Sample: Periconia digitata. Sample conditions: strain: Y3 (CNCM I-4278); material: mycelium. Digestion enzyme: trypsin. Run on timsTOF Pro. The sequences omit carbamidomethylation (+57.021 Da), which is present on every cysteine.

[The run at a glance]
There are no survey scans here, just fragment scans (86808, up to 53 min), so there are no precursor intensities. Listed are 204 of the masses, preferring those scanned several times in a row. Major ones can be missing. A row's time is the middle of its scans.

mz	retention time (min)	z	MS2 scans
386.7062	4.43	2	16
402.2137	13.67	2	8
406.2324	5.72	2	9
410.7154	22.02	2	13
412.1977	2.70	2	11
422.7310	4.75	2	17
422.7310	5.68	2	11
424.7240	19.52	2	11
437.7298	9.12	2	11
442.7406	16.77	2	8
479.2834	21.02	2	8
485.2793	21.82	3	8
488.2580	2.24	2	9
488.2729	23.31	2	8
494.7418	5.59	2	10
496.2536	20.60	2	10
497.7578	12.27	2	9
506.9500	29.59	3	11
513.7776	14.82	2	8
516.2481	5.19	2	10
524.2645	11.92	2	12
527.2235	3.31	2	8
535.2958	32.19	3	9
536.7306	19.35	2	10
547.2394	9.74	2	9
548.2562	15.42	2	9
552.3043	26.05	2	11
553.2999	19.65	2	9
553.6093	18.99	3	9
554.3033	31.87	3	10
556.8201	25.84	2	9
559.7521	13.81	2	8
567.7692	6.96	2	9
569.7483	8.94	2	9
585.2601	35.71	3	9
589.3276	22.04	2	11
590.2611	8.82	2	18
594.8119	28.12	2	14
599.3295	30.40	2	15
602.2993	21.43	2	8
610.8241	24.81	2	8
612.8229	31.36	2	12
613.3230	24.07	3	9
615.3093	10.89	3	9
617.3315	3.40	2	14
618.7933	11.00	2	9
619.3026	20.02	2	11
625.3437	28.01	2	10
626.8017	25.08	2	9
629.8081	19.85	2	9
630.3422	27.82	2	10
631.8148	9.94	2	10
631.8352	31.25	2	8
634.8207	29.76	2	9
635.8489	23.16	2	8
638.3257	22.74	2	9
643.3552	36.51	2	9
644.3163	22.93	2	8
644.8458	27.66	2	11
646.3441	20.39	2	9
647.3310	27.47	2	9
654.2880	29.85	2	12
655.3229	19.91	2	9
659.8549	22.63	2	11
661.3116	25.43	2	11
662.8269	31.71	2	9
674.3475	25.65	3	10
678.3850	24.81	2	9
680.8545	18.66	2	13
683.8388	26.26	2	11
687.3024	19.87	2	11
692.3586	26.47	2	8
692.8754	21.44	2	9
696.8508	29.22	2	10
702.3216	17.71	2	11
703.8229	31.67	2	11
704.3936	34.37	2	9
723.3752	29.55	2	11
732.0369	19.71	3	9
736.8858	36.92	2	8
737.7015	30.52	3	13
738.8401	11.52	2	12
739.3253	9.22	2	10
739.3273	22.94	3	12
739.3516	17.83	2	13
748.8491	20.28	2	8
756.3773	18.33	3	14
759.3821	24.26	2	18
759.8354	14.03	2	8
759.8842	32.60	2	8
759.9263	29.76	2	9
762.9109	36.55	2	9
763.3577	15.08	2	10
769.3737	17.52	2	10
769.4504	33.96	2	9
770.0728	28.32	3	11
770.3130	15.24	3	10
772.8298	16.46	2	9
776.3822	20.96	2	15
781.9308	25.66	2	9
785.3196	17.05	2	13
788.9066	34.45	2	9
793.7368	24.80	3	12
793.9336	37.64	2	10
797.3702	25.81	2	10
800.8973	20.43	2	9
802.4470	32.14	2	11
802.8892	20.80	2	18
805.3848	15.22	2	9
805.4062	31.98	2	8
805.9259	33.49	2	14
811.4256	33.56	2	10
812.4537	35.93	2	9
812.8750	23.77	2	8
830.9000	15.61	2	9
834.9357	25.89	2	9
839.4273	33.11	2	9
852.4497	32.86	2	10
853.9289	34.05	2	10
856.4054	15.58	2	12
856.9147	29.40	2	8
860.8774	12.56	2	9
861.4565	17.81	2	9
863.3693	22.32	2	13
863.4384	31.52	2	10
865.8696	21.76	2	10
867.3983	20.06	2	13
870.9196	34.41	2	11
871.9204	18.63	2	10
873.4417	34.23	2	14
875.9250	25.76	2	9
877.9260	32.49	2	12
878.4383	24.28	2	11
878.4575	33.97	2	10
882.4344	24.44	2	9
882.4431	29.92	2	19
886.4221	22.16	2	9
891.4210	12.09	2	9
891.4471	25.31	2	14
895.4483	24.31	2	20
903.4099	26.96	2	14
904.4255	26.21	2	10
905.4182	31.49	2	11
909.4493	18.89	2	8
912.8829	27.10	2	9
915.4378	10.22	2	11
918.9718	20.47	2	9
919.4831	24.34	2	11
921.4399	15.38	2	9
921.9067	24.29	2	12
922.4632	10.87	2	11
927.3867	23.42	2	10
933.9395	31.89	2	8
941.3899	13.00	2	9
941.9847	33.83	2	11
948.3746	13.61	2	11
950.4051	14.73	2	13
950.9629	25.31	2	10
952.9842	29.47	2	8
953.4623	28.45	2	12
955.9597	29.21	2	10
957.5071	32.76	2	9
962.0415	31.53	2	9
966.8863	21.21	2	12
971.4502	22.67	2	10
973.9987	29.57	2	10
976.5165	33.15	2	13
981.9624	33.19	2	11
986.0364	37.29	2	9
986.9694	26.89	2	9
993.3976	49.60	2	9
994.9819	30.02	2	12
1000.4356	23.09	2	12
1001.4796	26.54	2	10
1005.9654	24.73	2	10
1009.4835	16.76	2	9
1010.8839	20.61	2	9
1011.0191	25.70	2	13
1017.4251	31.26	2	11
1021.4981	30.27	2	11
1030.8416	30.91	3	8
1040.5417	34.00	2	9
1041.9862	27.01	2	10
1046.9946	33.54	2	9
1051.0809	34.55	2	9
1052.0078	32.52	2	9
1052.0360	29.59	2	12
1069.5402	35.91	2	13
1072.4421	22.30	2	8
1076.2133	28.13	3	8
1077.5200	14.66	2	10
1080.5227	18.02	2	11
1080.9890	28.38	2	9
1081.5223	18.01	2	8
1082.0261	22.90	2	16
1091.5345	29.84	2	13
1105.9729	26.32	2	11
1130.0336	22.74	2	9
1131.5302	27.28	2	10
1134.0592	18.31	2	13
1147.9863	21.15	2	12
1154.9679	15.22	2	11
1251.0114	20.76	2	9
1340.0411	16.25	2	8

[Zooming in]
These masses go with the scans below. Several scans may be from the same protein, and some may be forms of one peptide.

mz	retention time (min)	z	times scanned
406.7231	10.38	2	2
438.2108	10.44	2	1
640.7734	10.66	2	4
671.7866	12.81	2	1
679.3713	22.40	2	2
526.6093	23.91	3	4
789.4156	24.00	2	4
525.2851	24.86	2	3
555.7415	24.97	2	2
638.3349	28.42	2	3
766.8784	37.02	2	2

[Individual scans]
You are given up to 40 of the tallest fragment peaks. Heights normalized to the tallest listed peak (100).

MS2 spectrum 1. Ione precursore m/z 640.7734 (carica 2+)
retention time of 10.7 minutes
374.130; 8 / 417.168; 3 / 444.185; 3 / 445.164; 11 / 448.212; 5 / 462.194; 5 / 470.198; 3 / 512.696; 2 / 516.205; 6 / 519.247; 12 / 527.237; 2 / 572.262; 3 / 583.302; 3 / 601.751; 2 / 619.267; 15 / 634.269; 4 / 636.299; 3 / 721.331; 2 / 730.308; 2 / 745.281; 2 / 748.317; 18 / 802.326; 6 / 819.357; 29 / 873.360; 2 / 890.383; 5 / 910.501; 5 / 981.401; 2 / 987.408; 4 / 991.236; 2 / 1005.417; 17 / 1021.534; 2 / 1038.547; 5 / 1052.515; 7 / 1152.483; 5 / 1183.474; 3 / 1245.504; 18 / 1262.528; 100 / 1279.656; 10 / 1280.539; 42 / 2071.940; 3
Putative peptide: QFDAANDAGSER
Reliability: 0.99
Runners-up: none
From: RRM domain-containing protein (PDIGIT_LOCUS14108, A0A9W4UUE4)
Interpreted peaks:
374.130; 8 <b3-NH3+> / 417.168; 3 <none> / 444.185; 3 <b4-H2O+> / 445.164; 11 <b4-NH3+> / 448.212; 5 <y4+> / 462.194; 5 <b4+> / 470.198; 3 <none> / 512.696; 2 <none> / 516.205; 6 <b5-NH3+> / 519.247; 12 <y5+> / 527.237; 2 <none> / 572.262; 3 <none> / 583.302; 3 <none> / 601.751; 2 <none> / 619.267; 15 <none> / 634.269; 4 <y6+> / 636.299; 3 <none> / 721.331; 2 <none> / 730.308; 2 <y7-H2O+> / 745.281; 2 <b7-NH3+> / 748.317; 18 <y7+> / 802.326; 6 <y8-NH3+> / 819.357; 29 <y8+> / 873.360; 2 <y9-NH3+> / 890.383; 5 <y9+> / 910.501; 5 <none> / 981.401; 2 <none> / 987.408; 4 <y10-H2O+> / 991.236; 2 <none> / 1005.417; 17 <y10+> / 1021.534; 2 <none> / 1038.547; 5 <none> / 1052.515; 7 <none> / 1152.483; 5 <y11+> / 1183.474; 3 <none> / 1245.504; 18 <none> / 1262.528; 100 <none> / 1279.656; 10 <none> / 1280.539; 42 <precursor+> / 2071.940; 3 <none>

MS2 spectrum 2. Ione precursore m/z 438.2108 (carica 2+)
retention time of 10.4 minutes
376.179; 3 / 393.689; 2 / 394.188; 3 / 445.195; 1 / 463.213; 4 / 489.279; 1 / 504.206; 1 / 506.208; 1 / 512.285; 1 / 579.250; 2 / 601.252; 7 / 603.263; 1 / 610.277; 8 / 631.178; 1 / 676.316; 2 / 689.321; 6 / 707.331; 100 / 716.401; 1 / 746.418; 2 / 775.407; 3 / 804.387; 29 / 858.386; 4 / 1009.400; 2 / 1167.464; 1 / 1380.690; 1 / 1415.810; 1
Putative peptide: APPFSGDGK
Reliability: 0.99
Runners-up: none
From: RRM domain-containing protein (PDIGIT_LOCUS14108, A0A9W4UUE4)
Interpreted peaks:
376.179; 3 <y4+> / 393.689; 2 <y8-H2O++> / 394.188; 3 <y8-NH3++> / 445.195; 1 <y5-H2O+> / 463.213; 4 <y5+> / 489.279; 1 <none> / 504.206; 1 <internal-PFSGD> / 506.208; 1 <none> / 512.285; 1 <none> / 579.250; 2 <none> / 601.252; 7 <none> / 603.263; 1 <none> / 610.277; 8 <y6+> / 631.178; 1 <none> / 676.316; 2 <none> / 689.321; 6 <y7-H2O+> / 707.331; 100 <y7+> / 716.401; 1 <none> / 746.418; 2 <none> / 775.407; 3 <none> / 804.387; 29 <y8+> / 858.386; 4 <none> / 1009.400; 2 <none> / 1167.464; 1 <none> / 1380.690; 1 <none> / 1415.810; 1 <none>

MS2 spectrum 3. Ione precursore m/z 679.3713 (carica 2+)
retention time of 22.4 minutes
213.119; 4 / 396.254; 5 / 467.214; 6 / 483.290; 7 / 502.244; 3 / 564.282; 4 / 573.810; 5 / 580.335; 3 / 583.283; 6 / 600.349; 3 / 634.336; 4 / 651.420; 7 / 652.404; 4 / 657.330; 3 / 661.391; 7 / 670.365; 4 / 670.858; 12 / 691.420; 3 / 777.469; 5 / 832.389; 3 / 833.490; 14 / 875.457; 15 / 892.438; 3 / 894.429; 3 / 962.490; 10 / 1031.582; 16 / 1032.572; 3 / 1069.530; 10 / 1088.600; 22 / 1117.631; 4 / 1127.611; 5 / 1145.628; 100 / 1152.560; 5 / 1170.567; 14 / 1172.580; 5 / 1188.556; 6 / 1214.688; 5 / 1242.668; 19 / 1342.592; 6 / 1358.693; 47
Putative peptide: KGPLSPVPGPTGGPP
Reliability: 0.99
Runners-up: none
From: RRM domain-containing protein (PDIGIT_LOCUS14108, A0A9W4UUE4)
Interpreted peaks:
213.119; 4 <y2+> / 396.254; 5 <b4+> / 467.214; 6 <none> / 483.290; 7 <b5+> / 502.244; 3 <none> / 564.282; 4 <y7-H2O+> / 573.810; 5 <none> / 580.335; 3 <b6+> / 583.283; 6 <none> / 600.349; 3 <none> / 634.336; 4 <none> / 651.420; 7 <none> / 652.404; 4 <none> / 657.330; 3 <none> / 661.391; 7 <b7-H2O+> / 670.365; 4 <precursor-H2O++> / 670.858; 12 <precursor-NH3++> / 691.420; 3 <none> / 777.469; 5 <none> / 832.389; 3 <none> / 833.490; 14 <b9+> / 875.457; 15 <y10+> / 892.438; 3 <none> / 894.429; 3 <none> / 962.490; 10 <y11+> / 1031.582; 16 <b11+> / 1032.572; 3 <none> / 1069.530; 10 <none> / 1088.600; 22 <b12+> / 1117.631; 4 <a13+> / 1127.611; 5 <b13-H2O+> / 1145.628; 100 <b13+> / 1152.560; 5 <none> / 1170.567; 14 <none> / 1172.580; 5 <none> / 1188.556; 6 <none> / 1214.688; 5 <a14+> / 1242.668; 19 <b14+> / 1342.592; 6 <none> / 1358.693; 47 <none>

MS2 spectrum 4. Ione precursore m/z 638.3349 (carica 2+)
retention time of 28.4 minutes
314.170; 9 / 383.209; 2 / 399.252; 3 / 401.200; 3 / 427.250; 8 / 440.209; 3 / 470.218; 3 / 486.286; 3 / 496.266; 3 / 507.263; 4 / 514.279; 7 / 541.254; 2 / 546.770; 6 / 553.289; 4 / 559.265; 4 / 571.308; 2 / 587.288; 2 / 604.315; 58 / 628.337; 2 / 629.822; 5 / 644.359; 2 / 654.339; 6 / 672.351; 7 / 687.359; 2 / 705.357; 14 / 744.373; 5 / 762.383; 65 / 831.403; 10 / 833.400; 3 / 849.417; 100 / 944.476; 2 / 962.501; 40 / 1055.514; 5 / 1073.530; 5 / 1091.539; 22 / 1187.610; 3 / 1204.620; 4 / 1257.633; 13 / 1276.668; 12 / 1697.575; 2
Putative peptide: ALELSGTPFQGR
Reliability: 0.99
Runners-up: none
From: RRM domain-containing protein (PDIGIT_LOCUS14108, A0A9W4UUE4)
Interpreted peaks:
314.170; 9 <b3+> / 383.209; 2 <none> / 399.252; 3 <none> / 401.200; 3 <none> / 427.250; 8 <b4+> / 440.209; 3 <none> / 470.218; 3 <none> / 486.286; 3 <a5+> / 496.266; 3 <b5-H2O+> / 507.263; 4 <y4+> / 514.279; 7 <b5+> / 541.254; 2 <none> / 546.770; 6 <none> / 553.289; 4 <b6-H2O+> / 559.265; 4 <none> / 571.308; 2 <b6+> / 587.288; 2 <y5-NH3+> / 604.315; 58 <y5+> / 628.337; 2 <none> / 629.822; 5 <precursor-NH3++> / 644.359; 2 <a7+> / 654.339; 6 <b7-H2O+> / 672.351; 7 <b7+> / 687.359; 2 <y6-H2O+> / 705.357; 14 <y6+> / 744.373; 5 <y7-H2O+> / 762.383; 65 <y7+> / 831.403; 10 <y8-H2O+> / 833.400; 3 <none> / 849.417; 100 <y8+> / 944.476; 2 <y9-H2O+> / 962.501; 40 <y9+> / 1055.514; 5 <none> / 1073.530; 5 <y10-H2O+> / 1091.539; 22 <y10+> / 1187.610; 3 <y11-NH3+> / 1204.620; 4 <y11+> / 1257.633; 13 <none> / 1276.668; 12 <none> / 1697.575; 2 <none>

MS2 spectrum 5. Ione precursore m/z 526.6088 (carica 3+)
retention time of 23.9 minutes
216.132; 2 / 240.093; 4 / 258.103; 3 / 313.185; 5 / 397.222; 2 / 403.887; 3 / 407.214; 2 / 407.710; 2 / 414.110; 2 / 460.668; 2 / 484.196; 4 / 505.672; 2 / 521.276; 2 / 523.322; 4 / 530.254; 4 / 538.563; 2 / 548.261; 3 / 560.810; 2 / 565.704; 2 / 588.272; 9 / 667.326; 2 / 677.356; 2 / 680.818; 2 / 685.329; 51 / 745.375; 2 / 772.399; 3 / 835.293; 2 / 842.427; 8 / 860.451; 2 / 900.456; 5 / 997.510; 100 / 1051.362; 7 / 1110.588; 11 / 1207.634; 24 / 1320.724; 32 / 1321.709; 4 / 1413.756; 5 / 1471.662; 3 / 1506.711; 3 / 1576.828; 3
Putative peptide: EQLPLPSKPPYTAH
Reliability: 0.99
Runners-up: none
From: RRM domain-containing protein (PDIGIT_LOCUS14108, A0A9W4UUE4)
Interpreted peaks:
216.132; 2 <internal-SK> / 240.093; 4 <b2-H2O+> / 258.103; 3 <b2+> / 313.185; 5 <internal-PSK> / 397.222; 2 <none> / 403.887; 3 <none> / 407.214; 2 <y7++> / 407.710; 2 <none> / 414.110; 2 <none> / 460.668; 2 <none> / 484.196; 4 <none> / 505.672; 2 <none> / 521.276; 2 <none> / 523.322; 4 <internal-PLPSK> / 530.254; 4 <internal-PPYTA> / 538.563; 2 <none> / 548.261; 3 <none> / 560.810; 2 <none> / 565.704; 2 <none> / 588.272; 9 <y5+> / 667.326; 2 <y6-H2O+> / 677.356; 2 <none> / 680.818; 2 <none> / 685.329; 51 <y6+> / 745.375; 2 <none> / 772.399; 3 <none> / 835.293; 2 <none> / 842.427; 8 <none> / 860.451; 2 <none> / 900.456; 5 <y8+> / 997.510; 100 <y9+> / 1051.362; 7 <none> / 1110.588; 11 <y10+> / 1207.634; 24 <y11+> / 1320.724; 32 <y12+> / 1321.709; 4 <none> / 1413.756; 5 <none> / 1471.662; 3 <none> / 1506.711; 3 <none> / 1576.828; 3 <none>

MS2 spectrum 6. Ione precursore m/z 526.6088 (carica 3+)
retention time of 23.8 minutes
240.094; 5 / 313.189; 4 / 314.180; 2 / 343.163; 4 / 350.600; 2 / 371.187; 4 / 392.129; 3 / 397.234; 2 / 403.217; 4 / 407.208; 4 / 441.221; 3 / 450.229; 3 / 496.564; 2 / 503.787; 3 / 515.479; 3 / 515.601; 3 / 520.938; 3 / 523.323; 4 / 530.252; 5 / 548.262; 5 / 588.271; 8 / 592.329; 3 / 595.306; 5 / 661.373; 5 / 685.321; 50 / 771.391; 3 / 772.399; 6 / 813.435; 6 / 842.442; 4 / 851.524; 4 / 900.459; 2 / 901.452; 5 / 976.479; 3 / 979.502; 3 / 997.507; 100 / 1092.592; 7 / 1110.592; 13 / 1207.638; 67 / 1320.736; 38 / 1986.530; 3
The same precursor as scan 5 and at about the same time. Recurring here: that scan's y5+, y6+, y7++, y8+, y9+, y10+, y11+ and y12+.
Putative peptide: EQLPLPSKPPYTAH
Reliability: 0.99
Runners-up: none
From: RRM domain-containing protein (PDIGIT_LOCUS14108, A0A9W4UUE4)
Interpreted peaks:
240.094; 5 <b2-H2O+> / 313.189; 4 <none> / 314.180; 2 <none> / 343.163; 4 <y6++> / 350.600; 2 <none> / 371.187; 4 <b3+> / 392.129; 3 <none> / 397.234; 2 <none> / 403.217; 4 <y11+++> / 407.208; 4 <y7++> / 441.221; 3 <none> / 450.229; 3 <b4-H2O+> / 496.564; 2 <none> / 503.787; 3 <none> / 515.479; 3 <none> / 515.601; 3 <none> / 520.938; 3 <precursor-NH3+++> / 523.323; 4 <internal-PLPSK> / 530.252; 5 <none> / 548.262; 5 <none> / 588.271; 8 <y5+> / 592.329; 3 <none> / 595.306; 5 <none> / 661.373; 5 <none> / 685.321; 50 <y6+> / 771.391; 3 <none> / 772.399; 6 <none> / 813.435; 6 <y7+> / 842.442; 4 <none> / 851.524; 4 <none> / 900.459; 2 <y8+> / 901.452; 5 <none> / 976.479; 3 <none> / 979.502; 3 <y9-H2O+> / 997.507; 100 <y9+> / 1092.592; 7 <y10-H2O+> / 1110.592; 13 <y10+> / 1207.638; 67 <y11+> / 1320.736; 38 <y12+> / 1986.530; 3 <none>

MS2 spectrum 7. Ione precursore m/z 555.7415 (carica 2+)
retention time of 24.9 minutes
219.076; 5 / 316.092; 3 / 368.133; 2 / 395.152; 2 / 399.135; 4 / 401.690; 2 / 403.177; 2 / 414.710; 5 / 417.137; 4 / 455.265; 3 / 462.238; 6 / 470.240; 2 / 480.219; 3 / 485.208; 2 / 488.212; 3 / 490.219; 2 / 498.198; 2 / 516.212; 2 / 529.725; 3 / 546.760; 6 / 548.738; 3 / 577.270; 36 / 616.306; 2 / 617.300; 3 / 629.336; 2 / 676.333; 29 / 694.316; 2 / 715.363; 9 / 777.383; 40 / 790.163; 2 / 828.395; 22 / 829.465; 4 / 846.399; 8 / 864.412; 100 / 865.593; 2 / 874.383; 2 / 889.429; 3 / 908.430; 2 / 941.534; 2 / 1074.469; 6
Putative peptide: DMSTVDWTR
Reliability: 0.99
Runners-up: none
From: RRM domain-containing protein (PDIGIT_LOCUS14108, A0A9W4UUE4)
Interpreted peaks:
219.076; 5 <a2+> / 316.092; 3 <b3-H2O+> / 368.133; 2 <none> / 395.152; 2 <none> / 399.135; 4 <none> / 401.690; 2 <none> / 403.177; 2 <internal-STVD> / 414.710; 5 <none> / 417.137; 4 <b4-H2O+> / 455.265; 3 <none> / 462.238; 6 <y3+> / 470.240; 2 <none> / 480.219; 3 <none> / 485.208; 2 <none> / 488.212; 3 <none> / 490.219; 2 <none> / 498.198; 2 <none> / 516.212; 2 <b5-H2O+> / 529.725; 3 <none> / 546.760; 6 <none> / 548.738; 3 <none> / 577.270; 36 <y4+> / 616.306; 2 <none> / 617.300; 3 <none> / 629.336; 2 <none> / 676.333; 29 <y5+> / 694.316; 2 <none> / 715.363; 9 <none> / 777.383; 40 <y6+> / 790.163; 2 <none> / 828.395; 22 <none> / 829.465; 4 <none> / 846.399; 8 <y7-H2O+> / 864.412; 100 <y7+> / 865.593; 2 <none> / 874.383; 2 <none> / 889.429; 3 <none> / 908.430; 2 <none> / 941.534; 2 <none> / 1074.469; 6 <none>

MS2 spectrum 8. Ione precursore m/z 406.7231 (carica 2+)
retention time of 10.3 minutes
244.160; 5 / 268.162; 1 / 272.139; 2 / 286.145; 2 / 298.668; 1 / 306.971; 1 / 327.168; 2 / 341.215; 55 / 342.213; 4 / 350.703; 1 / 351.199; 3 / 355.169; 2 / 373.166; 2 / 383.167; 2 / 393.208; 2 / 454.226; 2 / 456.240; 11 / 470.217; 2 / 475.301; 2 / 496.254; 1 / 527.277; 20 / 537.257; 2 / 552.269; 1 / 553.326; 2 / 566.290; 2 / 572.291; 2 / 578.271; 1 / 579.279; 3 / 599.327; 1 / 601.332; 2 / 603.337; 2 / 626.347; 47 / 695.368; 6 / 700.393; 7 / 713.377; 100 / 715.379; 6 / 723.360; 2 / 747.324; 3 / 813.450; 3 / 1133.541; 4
Putative peptide: VSVADPPK
Reliability: 0.99
Runners-up: none
From: RRM domain-containing protein (PDIGIT_LOCUS14108, A0A9W4UUE4)
Interpreted peaks:
244.160; 5 <y2+> / 268.162; 1 <b3-H2O+> / 272.139; 2 <none> / 286.145; 2 <none> / 298.668; 1 <none> / 306.971; 1 <none> / 327.168; 2 <none> / 341.215; 55 <y3+> / 342.213; 4 <none> / 350.703; 1 <none> / 351.199; 3 <none> / 355.169; 2 <none> / 373.166; 2 <internal-SVAD> / 383.167; 2 <none> / 393.208; 2 <none> / 454.226; 2 <b5-H2O+> / 456.240; 11 <y4+> / 470.217; 2 <none> / 475.301; 2 <none> / 496.254; 1 <none> / 527.277; 20 <y5+> / 537.257; 2 <none> / 552.269; 1 <none> / 553.326; 2 <none> / 566.290; 2 <none> / 572.291; 2 <none> / 578.271; 1 <none> / 579.279; 3 <none> / 599.327; 1 <none> / 601.332; 2 <none> / 603.337; 2 <none> / 626.347; 47 <y6+> / 695.368; 6 <y7-H2O+> / 700.393; 7 <none> / 713.377; 100 <y7+> / 715.379; 6 <none> / 723.360; 2 <none> / 747.324; 3 <none> / 813.450; 3 <none> / 1133.541; 4 <none>

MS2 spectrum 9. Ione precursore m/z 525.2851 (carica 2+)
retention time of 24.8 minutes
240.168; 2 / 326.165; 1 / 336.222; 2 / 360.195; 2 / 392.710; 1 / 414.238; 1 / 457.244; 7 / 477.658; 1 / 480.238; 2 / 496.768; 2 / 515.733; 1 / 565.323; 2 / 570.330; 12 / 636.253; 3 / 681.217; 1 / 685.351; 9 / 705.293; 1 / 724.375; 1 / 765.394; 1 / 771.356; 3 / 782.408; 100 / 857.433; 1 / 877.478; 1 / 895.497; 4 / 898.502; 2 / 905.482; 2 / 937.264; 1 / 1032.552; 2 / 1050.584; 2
Putative peptide: GPLPDLPGQR
Reliability: 0.99
Runners-up: none
From: RRM domain-containing protein (PDIGIT_LOCUS14108, A0A9W4UUE4)
Interpreted peaks:
240.168; 2 <a3+> / 326.165; 1 <internal-LPD> / 336.222; 2 <none> / 360.195; 2 <y3+> / 392.710; 1 <none> / 414.238; 1 <none> / 457.244; 7 <y4+> / 477.658; 1 <none> / 480.238; 2 <b5+> / 496.768; 2 <y9++> / 515.733; 1 <none> / 565.323; 2 <none> / 570.330; 12 <y5+> / 636.253; 3 <none> / 681.217; 1 <none> / 685.351; 9 <y6+> / 705.293; 1 <none> / 724.375; 1 <none> / 765.394; 1 <y7-NH3+> / 771.356; 3 <none> / 782.408; 100 <y7+> / 857.433; 1 <b9-H2O+> / 877.478; 1 <y8-H2O+> / 895.497; 4 <y8+> / 898.502; 2 <none> / 905.482; 2 <none> / 937.264; 1 <none> / 1032.552; 2 <none> / 1050.584; 2 <none>

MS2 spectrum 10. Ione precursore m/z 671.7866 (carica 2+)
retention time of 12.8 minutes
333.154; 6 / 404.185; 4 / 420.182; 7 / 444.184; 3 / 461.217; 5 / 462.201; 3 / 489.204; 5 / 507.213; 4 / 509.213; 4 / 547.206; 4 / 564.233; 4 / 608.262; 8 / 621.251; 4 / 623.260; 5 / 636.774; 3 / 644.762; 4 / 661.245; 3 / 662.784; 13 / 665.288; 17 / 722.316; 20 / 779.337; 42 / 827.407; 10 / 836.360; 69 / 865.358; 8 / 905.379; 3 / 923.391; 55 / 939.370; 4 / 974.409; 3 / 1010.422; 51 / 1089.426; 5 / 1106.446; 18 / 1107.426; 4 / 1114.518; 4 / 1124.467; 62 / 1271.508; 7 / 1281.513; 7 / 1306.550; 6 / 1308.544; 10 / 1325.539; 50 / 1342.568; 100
Putative peptide: AFNSSGGGGFGGGDR
Reliability: 0.99
Runners-up: none
From: RRM domain-containing protein (PDIGIT_LOCUS14108, A0A9W4UUE4)
Interpreted peaks:
333.154; 6 <b3+> / 404.185; 4 <y4+> / 420.182; 7 <b4+> / 444.184; 3 <y5-NH3+> / 461.217; 5 <y5+> / 462.201; 3 <y11++> / 489.204; 5 <b5-H2O+> / 507.213; 4 <b5+> / 509.213; 4 <none> / 547.206; 4 <b6-NH3+> / 564.233; 4 <b6+> / 608.262; 8 <y6+> / 621.251; 4 <b7+> / 623.260; 5 <none> / 636.774; 3 <none> / 644.762; 4 <none> / 661.245; 3 <b8-NH3+> / 662.784; 13 <precursor-H2O++> / 665.288; 17 <y7+> / 722.316; 20 <y8+> / 779.337; 42 <y9+> / 827.407; 10 <none> / 836.360; 69 <y10+> / 865.358; 8 <b10-NH3+> / 905.379; 3 <y11-H2O+> / 923.391; 55 <y11+> / 939.370; 4 <b11+> / 974.409; 3 <none> / 1010.422; 51 <y12+> / 1089.426; 5 <none> / 1106.446; 18 <y13-H2O+> / 1107.426; 4 <y13-NH3+> / 1114.518; 4 <none> / 1124.467; 62 <y13+> / 1271.508; 7 <y14+> / 1281.513; 7 <none> / 1306.550; 6 <none> / 1308.544; 10 <none> / 1325.539; 50 <none> / 1342.568; 100 <precursor+>

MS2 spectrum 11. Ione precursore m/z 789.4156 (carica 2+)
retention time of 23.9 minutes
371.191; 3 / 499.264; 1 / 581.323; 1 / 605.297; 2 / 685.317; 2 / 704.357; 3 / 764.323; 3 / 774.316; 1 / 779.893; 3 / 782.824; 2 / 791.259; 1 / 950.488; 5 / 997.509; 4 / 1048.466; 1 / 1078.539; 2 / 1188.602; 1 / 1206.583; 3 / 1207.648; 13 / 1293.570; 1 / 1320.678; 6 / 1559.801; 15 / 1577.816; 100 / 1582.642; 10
The same neutral mass as scan 5, in a different charge state and at about the same time. The peaks in common include that scan's y6+, y9+ and y11+.
Putative peptide: EQLPLPSKPPYTAH
Reliability: 0.60
Runners-up: none
From: RRM domain-containing protein (PDIGIT_LOCUS14108, A0A9W4UUE4), if the peptide is right
Interpreted peaks:
371.191; 3 <b3+> / 499.264; 1 <y9++> / 581.323; 1 <b5+> / 605.297; 2 <none> / 685.317; 2 <y6+> / 704.357; 3 <none> / 764.323; 3 <none> / 774.316; 1 <none> / 779.893; 3 <none> / 782.824; 2 <none> / 791.259; 1 <none> / 950.488; 5 <none> / 997.509; 4 <y9+> / 1048.466; 1 <none> / 1078.539; 2 <none> / 1188.602; 1 <none> / 1206.583; 3 <none> / 1207.648; 13 <y11+> / 1293.570; 1 <none> / 1320.678; 6 <none> / 1559.801; 15 <none> / 1577.816; 100 <none> / 1582.642; 10 <none>

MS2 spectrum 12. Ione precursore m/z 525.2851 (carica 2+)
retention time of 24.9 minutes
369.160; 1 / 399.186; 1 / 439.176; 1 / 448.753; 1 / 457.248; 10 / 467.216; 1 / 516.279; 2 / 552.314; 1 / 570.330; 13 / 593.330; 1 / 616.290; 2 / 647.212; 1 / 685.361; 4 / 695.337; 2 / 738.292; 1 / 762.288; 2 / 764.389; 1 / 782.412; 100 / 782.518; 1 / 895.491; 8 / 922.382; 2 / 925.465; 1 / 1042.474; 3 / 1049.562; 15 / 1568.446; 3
The same precursor as scan 9 and at about the same time. The peaks in common include scan 9's y4+, y5+, y6+, y7+ and y8+.
Putative peptide: GPLPDLPGQR
Reliability: 0.99
Runners-up: none
From: RRM domain-containing protein (PDIGIT_LOCUS14108, A0A9W4UUE4)
Interpreted peaks:
369.160; 1 <none> / 399.186; 1 <none> / 439.176; 1 <none> / 448.753; 1 <none> / 457.248; 10 <y4+> / 467.216; 1 <none> / 516.279; 2 <precursor-H2O++> / 552.314; 1 <none> / 570.330; 13 <y5+> / 593.330; 1 <b6+> / 616.290; 2 <none> / 647.212; 1 <none> / 685.361; 4 <y6+> / 695.337; 2 <none> / 738.292; 1 <none> / 762.288; 2 <none> / 764.389; 1 <y7-H2O+> / 782.412; 100 <y7+> / 782.518; 1 <none> / 895.491; 8 <y8+> / 922.382; 2 <none> / 925.465; 1 <none> / 1042.474; 3 <none> / 1049.562; 15 <precursor+> / 1568.446; 3 <none>

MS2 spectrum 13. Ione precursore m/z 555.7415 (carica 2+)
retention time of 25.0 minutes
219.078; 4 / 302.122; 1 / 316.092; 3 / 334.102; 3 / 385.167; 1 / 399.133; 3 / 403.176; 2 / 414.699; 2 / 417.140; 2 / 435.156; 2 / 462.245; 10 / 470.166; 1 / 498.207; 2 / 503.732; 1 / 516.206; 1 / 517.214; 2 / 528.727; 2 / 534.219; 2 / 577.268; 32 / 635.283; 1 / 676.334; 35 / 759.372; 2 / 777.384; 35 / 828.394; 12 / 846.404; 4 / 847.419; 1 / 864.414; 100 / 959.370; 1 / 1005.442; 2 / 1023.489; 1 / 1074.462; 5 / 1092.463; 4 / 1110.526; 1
The same precursor as scan 7 and at about the same time. Recurring here: scan 7's y3+, y4+, y5+, y6+ and y7+.
Putative peptide: DMSTVDWTR
Reliability: 0.99
Runners-up: none
From: RRM domain-containing protein (PDIGIT_LOCUS14108, A0A9W4UUE4)
Interpreted peaks:
219.078; 4 <a2+> / 302.122; 1 <none> / 316.092; 3 <b3-H2O+> / 334.102; 3 <b3+> / 385.167; 1 <none> / 399.133; 3 <none> / 403.176; 2 <internal-STVD> / 414.699; 2 <none> / 417.140; 2 <b4-H2O+> / 435.156; 2 <b4+> / 462.245; 10 <y3+> / 470.166; 1 <none> / 498.207; 2 <none> / 503.732; 1 <none> / 516.206; 1 <b5-H2O+> / 517.214; 2 <none> / 528.727; 2 <none> / 534.219; 2 <b5+> / 577.268; 32 <y4+> / 635.283; 1 <none> / 676.334; 35 <y5+> / 759.372; 2 <y6-H2O+> / 777.384; 35 <y6+> / 828.394; 12 <none> / 846.404; 4 <y7-H2O+> / 847.419; 1 <none> / 864.414; 100 <y7+> / 959.370; 1 <none> / 1005.442; 2 <none> / 1023.489; 1 <none> / 1074.462; 5 <none> / 1092.463; 4 <none> / 1110.526; 1 <none>

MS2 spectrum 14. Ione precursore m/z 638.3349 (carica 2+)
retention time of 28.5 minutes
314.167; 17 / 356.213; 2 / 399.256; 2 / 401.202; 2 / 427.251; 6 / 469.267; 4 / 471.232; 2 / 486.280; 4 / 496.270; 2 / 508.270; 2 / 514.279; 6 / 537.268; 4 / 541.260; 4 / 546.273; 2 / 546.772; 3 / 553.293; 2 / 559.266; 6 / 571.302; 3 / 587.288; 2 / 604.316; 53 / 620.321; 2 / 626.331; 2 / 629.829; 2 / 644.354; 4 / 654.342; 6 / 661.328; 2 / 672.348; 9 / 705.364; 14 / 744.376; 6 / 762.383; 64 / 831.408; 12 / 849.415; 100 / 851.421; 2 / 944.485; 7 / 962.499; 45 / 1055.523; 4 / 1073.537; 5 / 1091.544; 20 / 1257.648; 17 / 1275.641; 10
The same precursor as scan 4 and at about the same time. Recurring here: that scan's b6+, b7+, y5+, y6+, y7+, y8+, y9+ and y10+.
Putative peptide: ALELSGTPFQGR
Reliability: 0.99
Runners-up: none
From: RRM domain-containing protein (PDIGIT_LOCUS14108, A0A9W4UUE4)
Interpreted peaks:
314.167; 17 <b3+> / 356.213; 2 <internal-LEL> / 399.256; 2 <a4+> / 401.202; 2 <none> / 427.251; 6 <b4+> / 469.267; 4 <none> / 471.232; 2 <none> / 486.280; 4 <none> / 496.270; 2 <b5-H2O+> / 508.270; 2 <none> / 514.279; 6 <b5+> / 537.268; 4 <y10-H2O++> / 541.260; 4 <none> / 546.273; 2 <y10++> / 546.772; 3 <none> / 553.293; 2 <b6-H2O+> / 559.266; 6 <none> / 571.302; 3 <b6+> / 587.288; 2 <y5-NH3+> / 604.316; 53 <y5+> / 620.321; 2 <none> / 626.331; 2 <none> / 629.829; 2 <precursor-NH3++> / 644.354; 4 <a7+> / 654.342; 6 <b7-H2O+> / 661.328; 2 <none> / 672.348; 9 <b7+> / 705.364; 14 <y6+> / 744.376; 6 <y7-H2O+> / 762.383; 64 <y7+> / 831.408; 12 <y8-H2O+> / 849.415; 100 <y8+> / 851.421; 2 <none> / 944.485; 7 <y9-H2O+> / 962.499; 45 <y9+> / 1055.523; 4 <none> / 1073.537; 5 <y10-H2O+> / 1091.544; 20 <y10+> / 1257.648; 17 <none> / 1275.641; 10 <none>

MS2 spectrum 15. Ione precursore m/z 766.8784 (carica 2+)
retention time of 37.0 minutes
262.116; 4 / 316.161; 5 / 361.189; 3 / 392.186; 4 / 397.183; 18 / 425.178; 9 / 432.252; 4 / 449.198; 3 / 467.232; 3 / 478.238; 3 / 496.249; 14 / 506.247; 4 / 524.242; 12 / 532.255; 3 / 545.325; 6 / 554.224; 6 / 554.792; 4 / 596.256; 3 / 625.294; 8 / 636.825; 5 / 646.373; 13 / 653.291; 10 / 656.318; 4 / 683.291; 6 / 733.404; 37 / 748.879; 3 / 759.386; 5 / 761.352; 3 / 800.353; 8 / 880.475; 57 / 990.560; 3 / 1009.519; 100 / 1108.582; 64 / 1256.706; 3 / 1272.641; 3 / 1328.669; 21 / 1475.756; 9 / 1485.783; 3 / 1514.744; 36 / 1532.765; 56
Putative peptide: GFGYVEFSTLDGLK
Reliability: 0.99
Runners-up: none
From: RRM domain-containing protein (PDIGIT_LOCUS14108, A0A9W4UUE4)
Interpreted peaks:
262.116; 4 <b3+> / 316.161; 5 <none> / 361.189; 3 <none> / 392.186; 4 <none> / 397.183; 18 <a4+> / 425.178; 9 <b4+> / 432.252; 4 <y4+> / 449.198; 3 <internal-GYVE> / 467.232; 3 <none> / 478.238; 3 <none> / 496.249; 14 <y9-H2O++> / 506.247; 4 <b5-H2O+> / 524.242; 12 <b5+> / 532.255; 3 <none> / 545.325; 6 <y5+> / 554.224; 6 <none> / 554.792; 4 <y10++> / 596.256; 3 <none> / 625.294; 8 <a6+> / 636.825; 5 <none> / 646.373; 13 <y6+> / 653.291; 10 <b6+> / 656.318; 4 <y12-NH3++> / 683.291; 6 <none> / 733.404; 37 <y7+> / 748.879; 3 <none> / 759.386; 5 <none> / 761.352; 3 <none> / 800.353; 8 <b7+> / 880.475; 57 <y8+> / 990.560; 3 <none> / 1009.519; 100 <y9+> / 1108.582; 64 <y10+> / 1256.706; 3 <none> / 1272.641; 3 <none> / 1328.669; 21 <y12+> / 1475.756; 9 <y13+> / 1485.783; 3 <none> / 1514.744; 36 <none> / 1532.765; 56 <none>

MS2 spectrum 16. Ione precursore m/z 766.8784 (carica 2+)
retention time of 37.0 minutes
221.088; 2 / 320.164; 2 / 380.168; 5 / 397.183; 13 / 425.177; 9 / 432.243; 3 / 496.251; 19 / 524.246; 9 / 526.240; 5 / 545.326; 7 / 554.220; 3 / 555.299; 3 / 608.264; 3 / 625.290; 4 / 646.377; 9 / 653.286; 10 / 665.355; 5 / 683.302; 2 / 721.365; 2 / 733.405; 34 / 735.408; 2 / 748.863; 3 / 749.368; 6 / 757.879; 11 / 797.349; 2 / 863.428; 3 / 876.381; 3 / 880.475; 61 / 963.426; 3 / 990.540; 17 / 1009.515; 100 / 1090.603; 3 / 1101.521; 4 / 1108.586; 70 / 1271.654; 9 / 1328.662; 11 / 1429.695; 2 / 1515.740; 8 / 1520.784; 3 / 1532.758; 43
The same precursor as scan 15 and at about the same time. Shared peaks include scan 15's y4+, y5+, y6+, y7+, y8+, y9+, y10+ and y12+.
Putative peptide: GFGYVEFSTLDGLK
Reliability: 0.99
Runners-up: none
From: RRM domain-containing protein (PDIGIT_LOCUS14108, A0A9W4UUE4)
Interpreted peaks:
221.088; 2 <none> / 320.164; 2 <none> / 380.168; 5 <none> / 397.183; 13 <a4+> / 425.177; 9 <b4+> / 432.243; 3 <y4+> / 496.251; 19 <y9-H2O++> / 524.246; 9 <b5+> / 526.240; 5 <none> / 545.326; 7 <y5+> / 554.220; 3 <none> / 555.299; 3 <none> / 608.264; 3 <none> / 625.290; 4 <none> / 646.377; 9 <y6+> / 653.286; 10 <b6+> / 665.355; 5 <none> / 683.302; 2 <none> / 721.365; 2 <none> / 733.405; 34 <y7+> / 735.408; 2 <none> / 748.863; 3 <none> / 749.368; 6 <none> / 757.879; 11 <precursor-H2O++> / 797.349; 2 <none> / 863.428; 3 <none> / 876.381; 3 <none> / 880.475; 61 <y8+> / 963.426; 3 <none> / 990.540; 17 <none> / 1009.515; 100 <y9+> / 1090.603; 3 <none> / 1101.521; 4 <b10+> / 1108.586; 70 <y10+> / 1271.654; 9 <y11+> / 1328.662; 11 <y12+> / 1429.695; 2 <none> / 1515.740; 8 <none> / 1520.784; 3 <none> / 1532.758; 43 <precursor+>

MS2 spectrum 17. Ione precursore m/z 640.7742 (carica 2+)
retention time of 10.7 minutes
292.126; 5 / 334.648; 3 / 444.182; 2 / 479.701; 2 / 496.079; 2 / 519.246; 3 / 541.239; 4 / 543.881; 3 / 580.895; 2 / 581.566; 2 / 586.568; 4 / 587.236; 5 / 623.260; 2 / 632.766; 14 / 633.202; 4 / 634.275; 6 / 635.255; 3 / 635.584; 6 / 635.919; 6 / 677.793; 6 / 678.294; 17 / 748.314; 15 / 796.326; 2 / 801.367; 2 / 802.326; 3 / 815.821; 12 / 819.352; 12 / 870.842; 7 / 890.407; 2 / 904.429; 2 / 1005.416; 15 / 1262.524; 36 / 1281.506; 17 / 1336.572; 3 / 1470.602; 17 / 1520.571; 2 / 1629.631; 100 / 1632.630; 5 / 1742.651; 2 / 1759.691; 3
The same precursor as scan 1 and at about the same time. The peaks in common include that scan's y5+, y6+, y7+, y8+ and y10+.
Putative peptide: QFDAANDAGSER
Reliability: 0.99
Runners-up: none
From: RRM domain-containing protein (PDIGIT_LOCUS14108, A0A9W4UUE4)
Interpreted peaks:
292.126; 5 <none> / 334.648; 3 <none> / 444.182; 2 <b4-H2O+> / 479.701; 2 <none> / 496.079; 2 <none> / 519.246; 3 <y5+> / 541.239; 4 <none> / 543.881; 3 <none> / 580.895; 2 <none> / 581.566; 2 <none> / 586.568; 4 <none> / 587.236; 5 <none> / 623.260; 2 <none> / 632.766; 14 <none> / 633.202; 4 <none> / 634.275; 6 <y6+> / 635.255; 3 <none> / 635.584; 6 <none> / 635.919; 6 <none> / 677.793; 6 <none> / 678.294; 17 <none> / 748.314; 15 <y7+> / 796.326; 2 <none> / 801.367; 2 <none> / 802.326; 3 <y8-NH3+> / 815.821; 12 <none> / 819.352; 12 <y8+> / 870.842; 7 <none> / 890.407; 2 <none> / 904.429; 2 <none> / 1005.416; 15 <y10+> / 1262.524; 36 <none> / 1281.506; 17 <none> / 1336.572; 3 <none> / 1470.602; 17 <none> / 1520.571; 2 <none> / 1629.631; 100 <none> / 1632.630; 5 <none> / 1742.651; 2 <none> / 1759.691; 3 <none>

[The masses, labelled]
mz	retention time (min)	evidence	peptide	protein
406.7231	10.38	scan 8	VSVADPPK	RRM domain-containing protein (A0A9W4UUE4)
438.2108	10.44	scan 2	APPFSGDGK	RRM domain-containing protein (A0A9W4UUE4)
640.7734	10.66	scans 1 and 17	QFDAANDAGSER	RRM domain-containing protein (A0A9W4UUE4)
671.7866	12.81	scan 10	AFNSSGGGGFGGGDR	RRM domain-containing protein (A0A9W4UUE4)
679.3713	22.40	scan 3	KGPLSPVPGPTGGPP	RRM domain-containing protein (A0A9W4UUE4)
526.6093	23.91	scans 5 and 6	EQLPLPSKPPYTAH	RRM domain-containing protein (A0A9W4UUE4)
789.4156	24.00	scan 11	EQLPLPSKPPYTAH (uncertain)	RRM domain-containing protein (A0A9W4UUE4), if the peptide is right
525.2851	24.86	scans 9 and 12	GPLPDLPGQR	RRM domain-containing protein (A0A9W4UUE4)
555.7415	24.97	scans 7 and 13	DMSTVDWTR	RRM domain-containing protein (A0A9W4UUE4)
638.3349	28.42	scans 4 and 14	ALELSGTPFQGR	RRM domain-containing protein (A0A9W4UUE4)
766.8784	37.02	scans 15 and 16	GFGYVEFSTLDGLK	RRM domain-containing protein (A0A9W4UUE4)

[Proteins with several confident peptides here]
- Scans 1, 2, 3, 4, 5, 6, 7, 8, 9, 10, 12, 13, 14, 15, 16 and 17: 10 peptides of RRM domain-containing protein (PDIGIT_LOCUS14108, A0A9W4UUE4). These scans cover residues 44-58, 72-85, 123-136, 138-149, 153-160, 168-176, 178-187, 201-212, 219-227 and 237-251 of its 537 residues. Scan 11 may belong here too.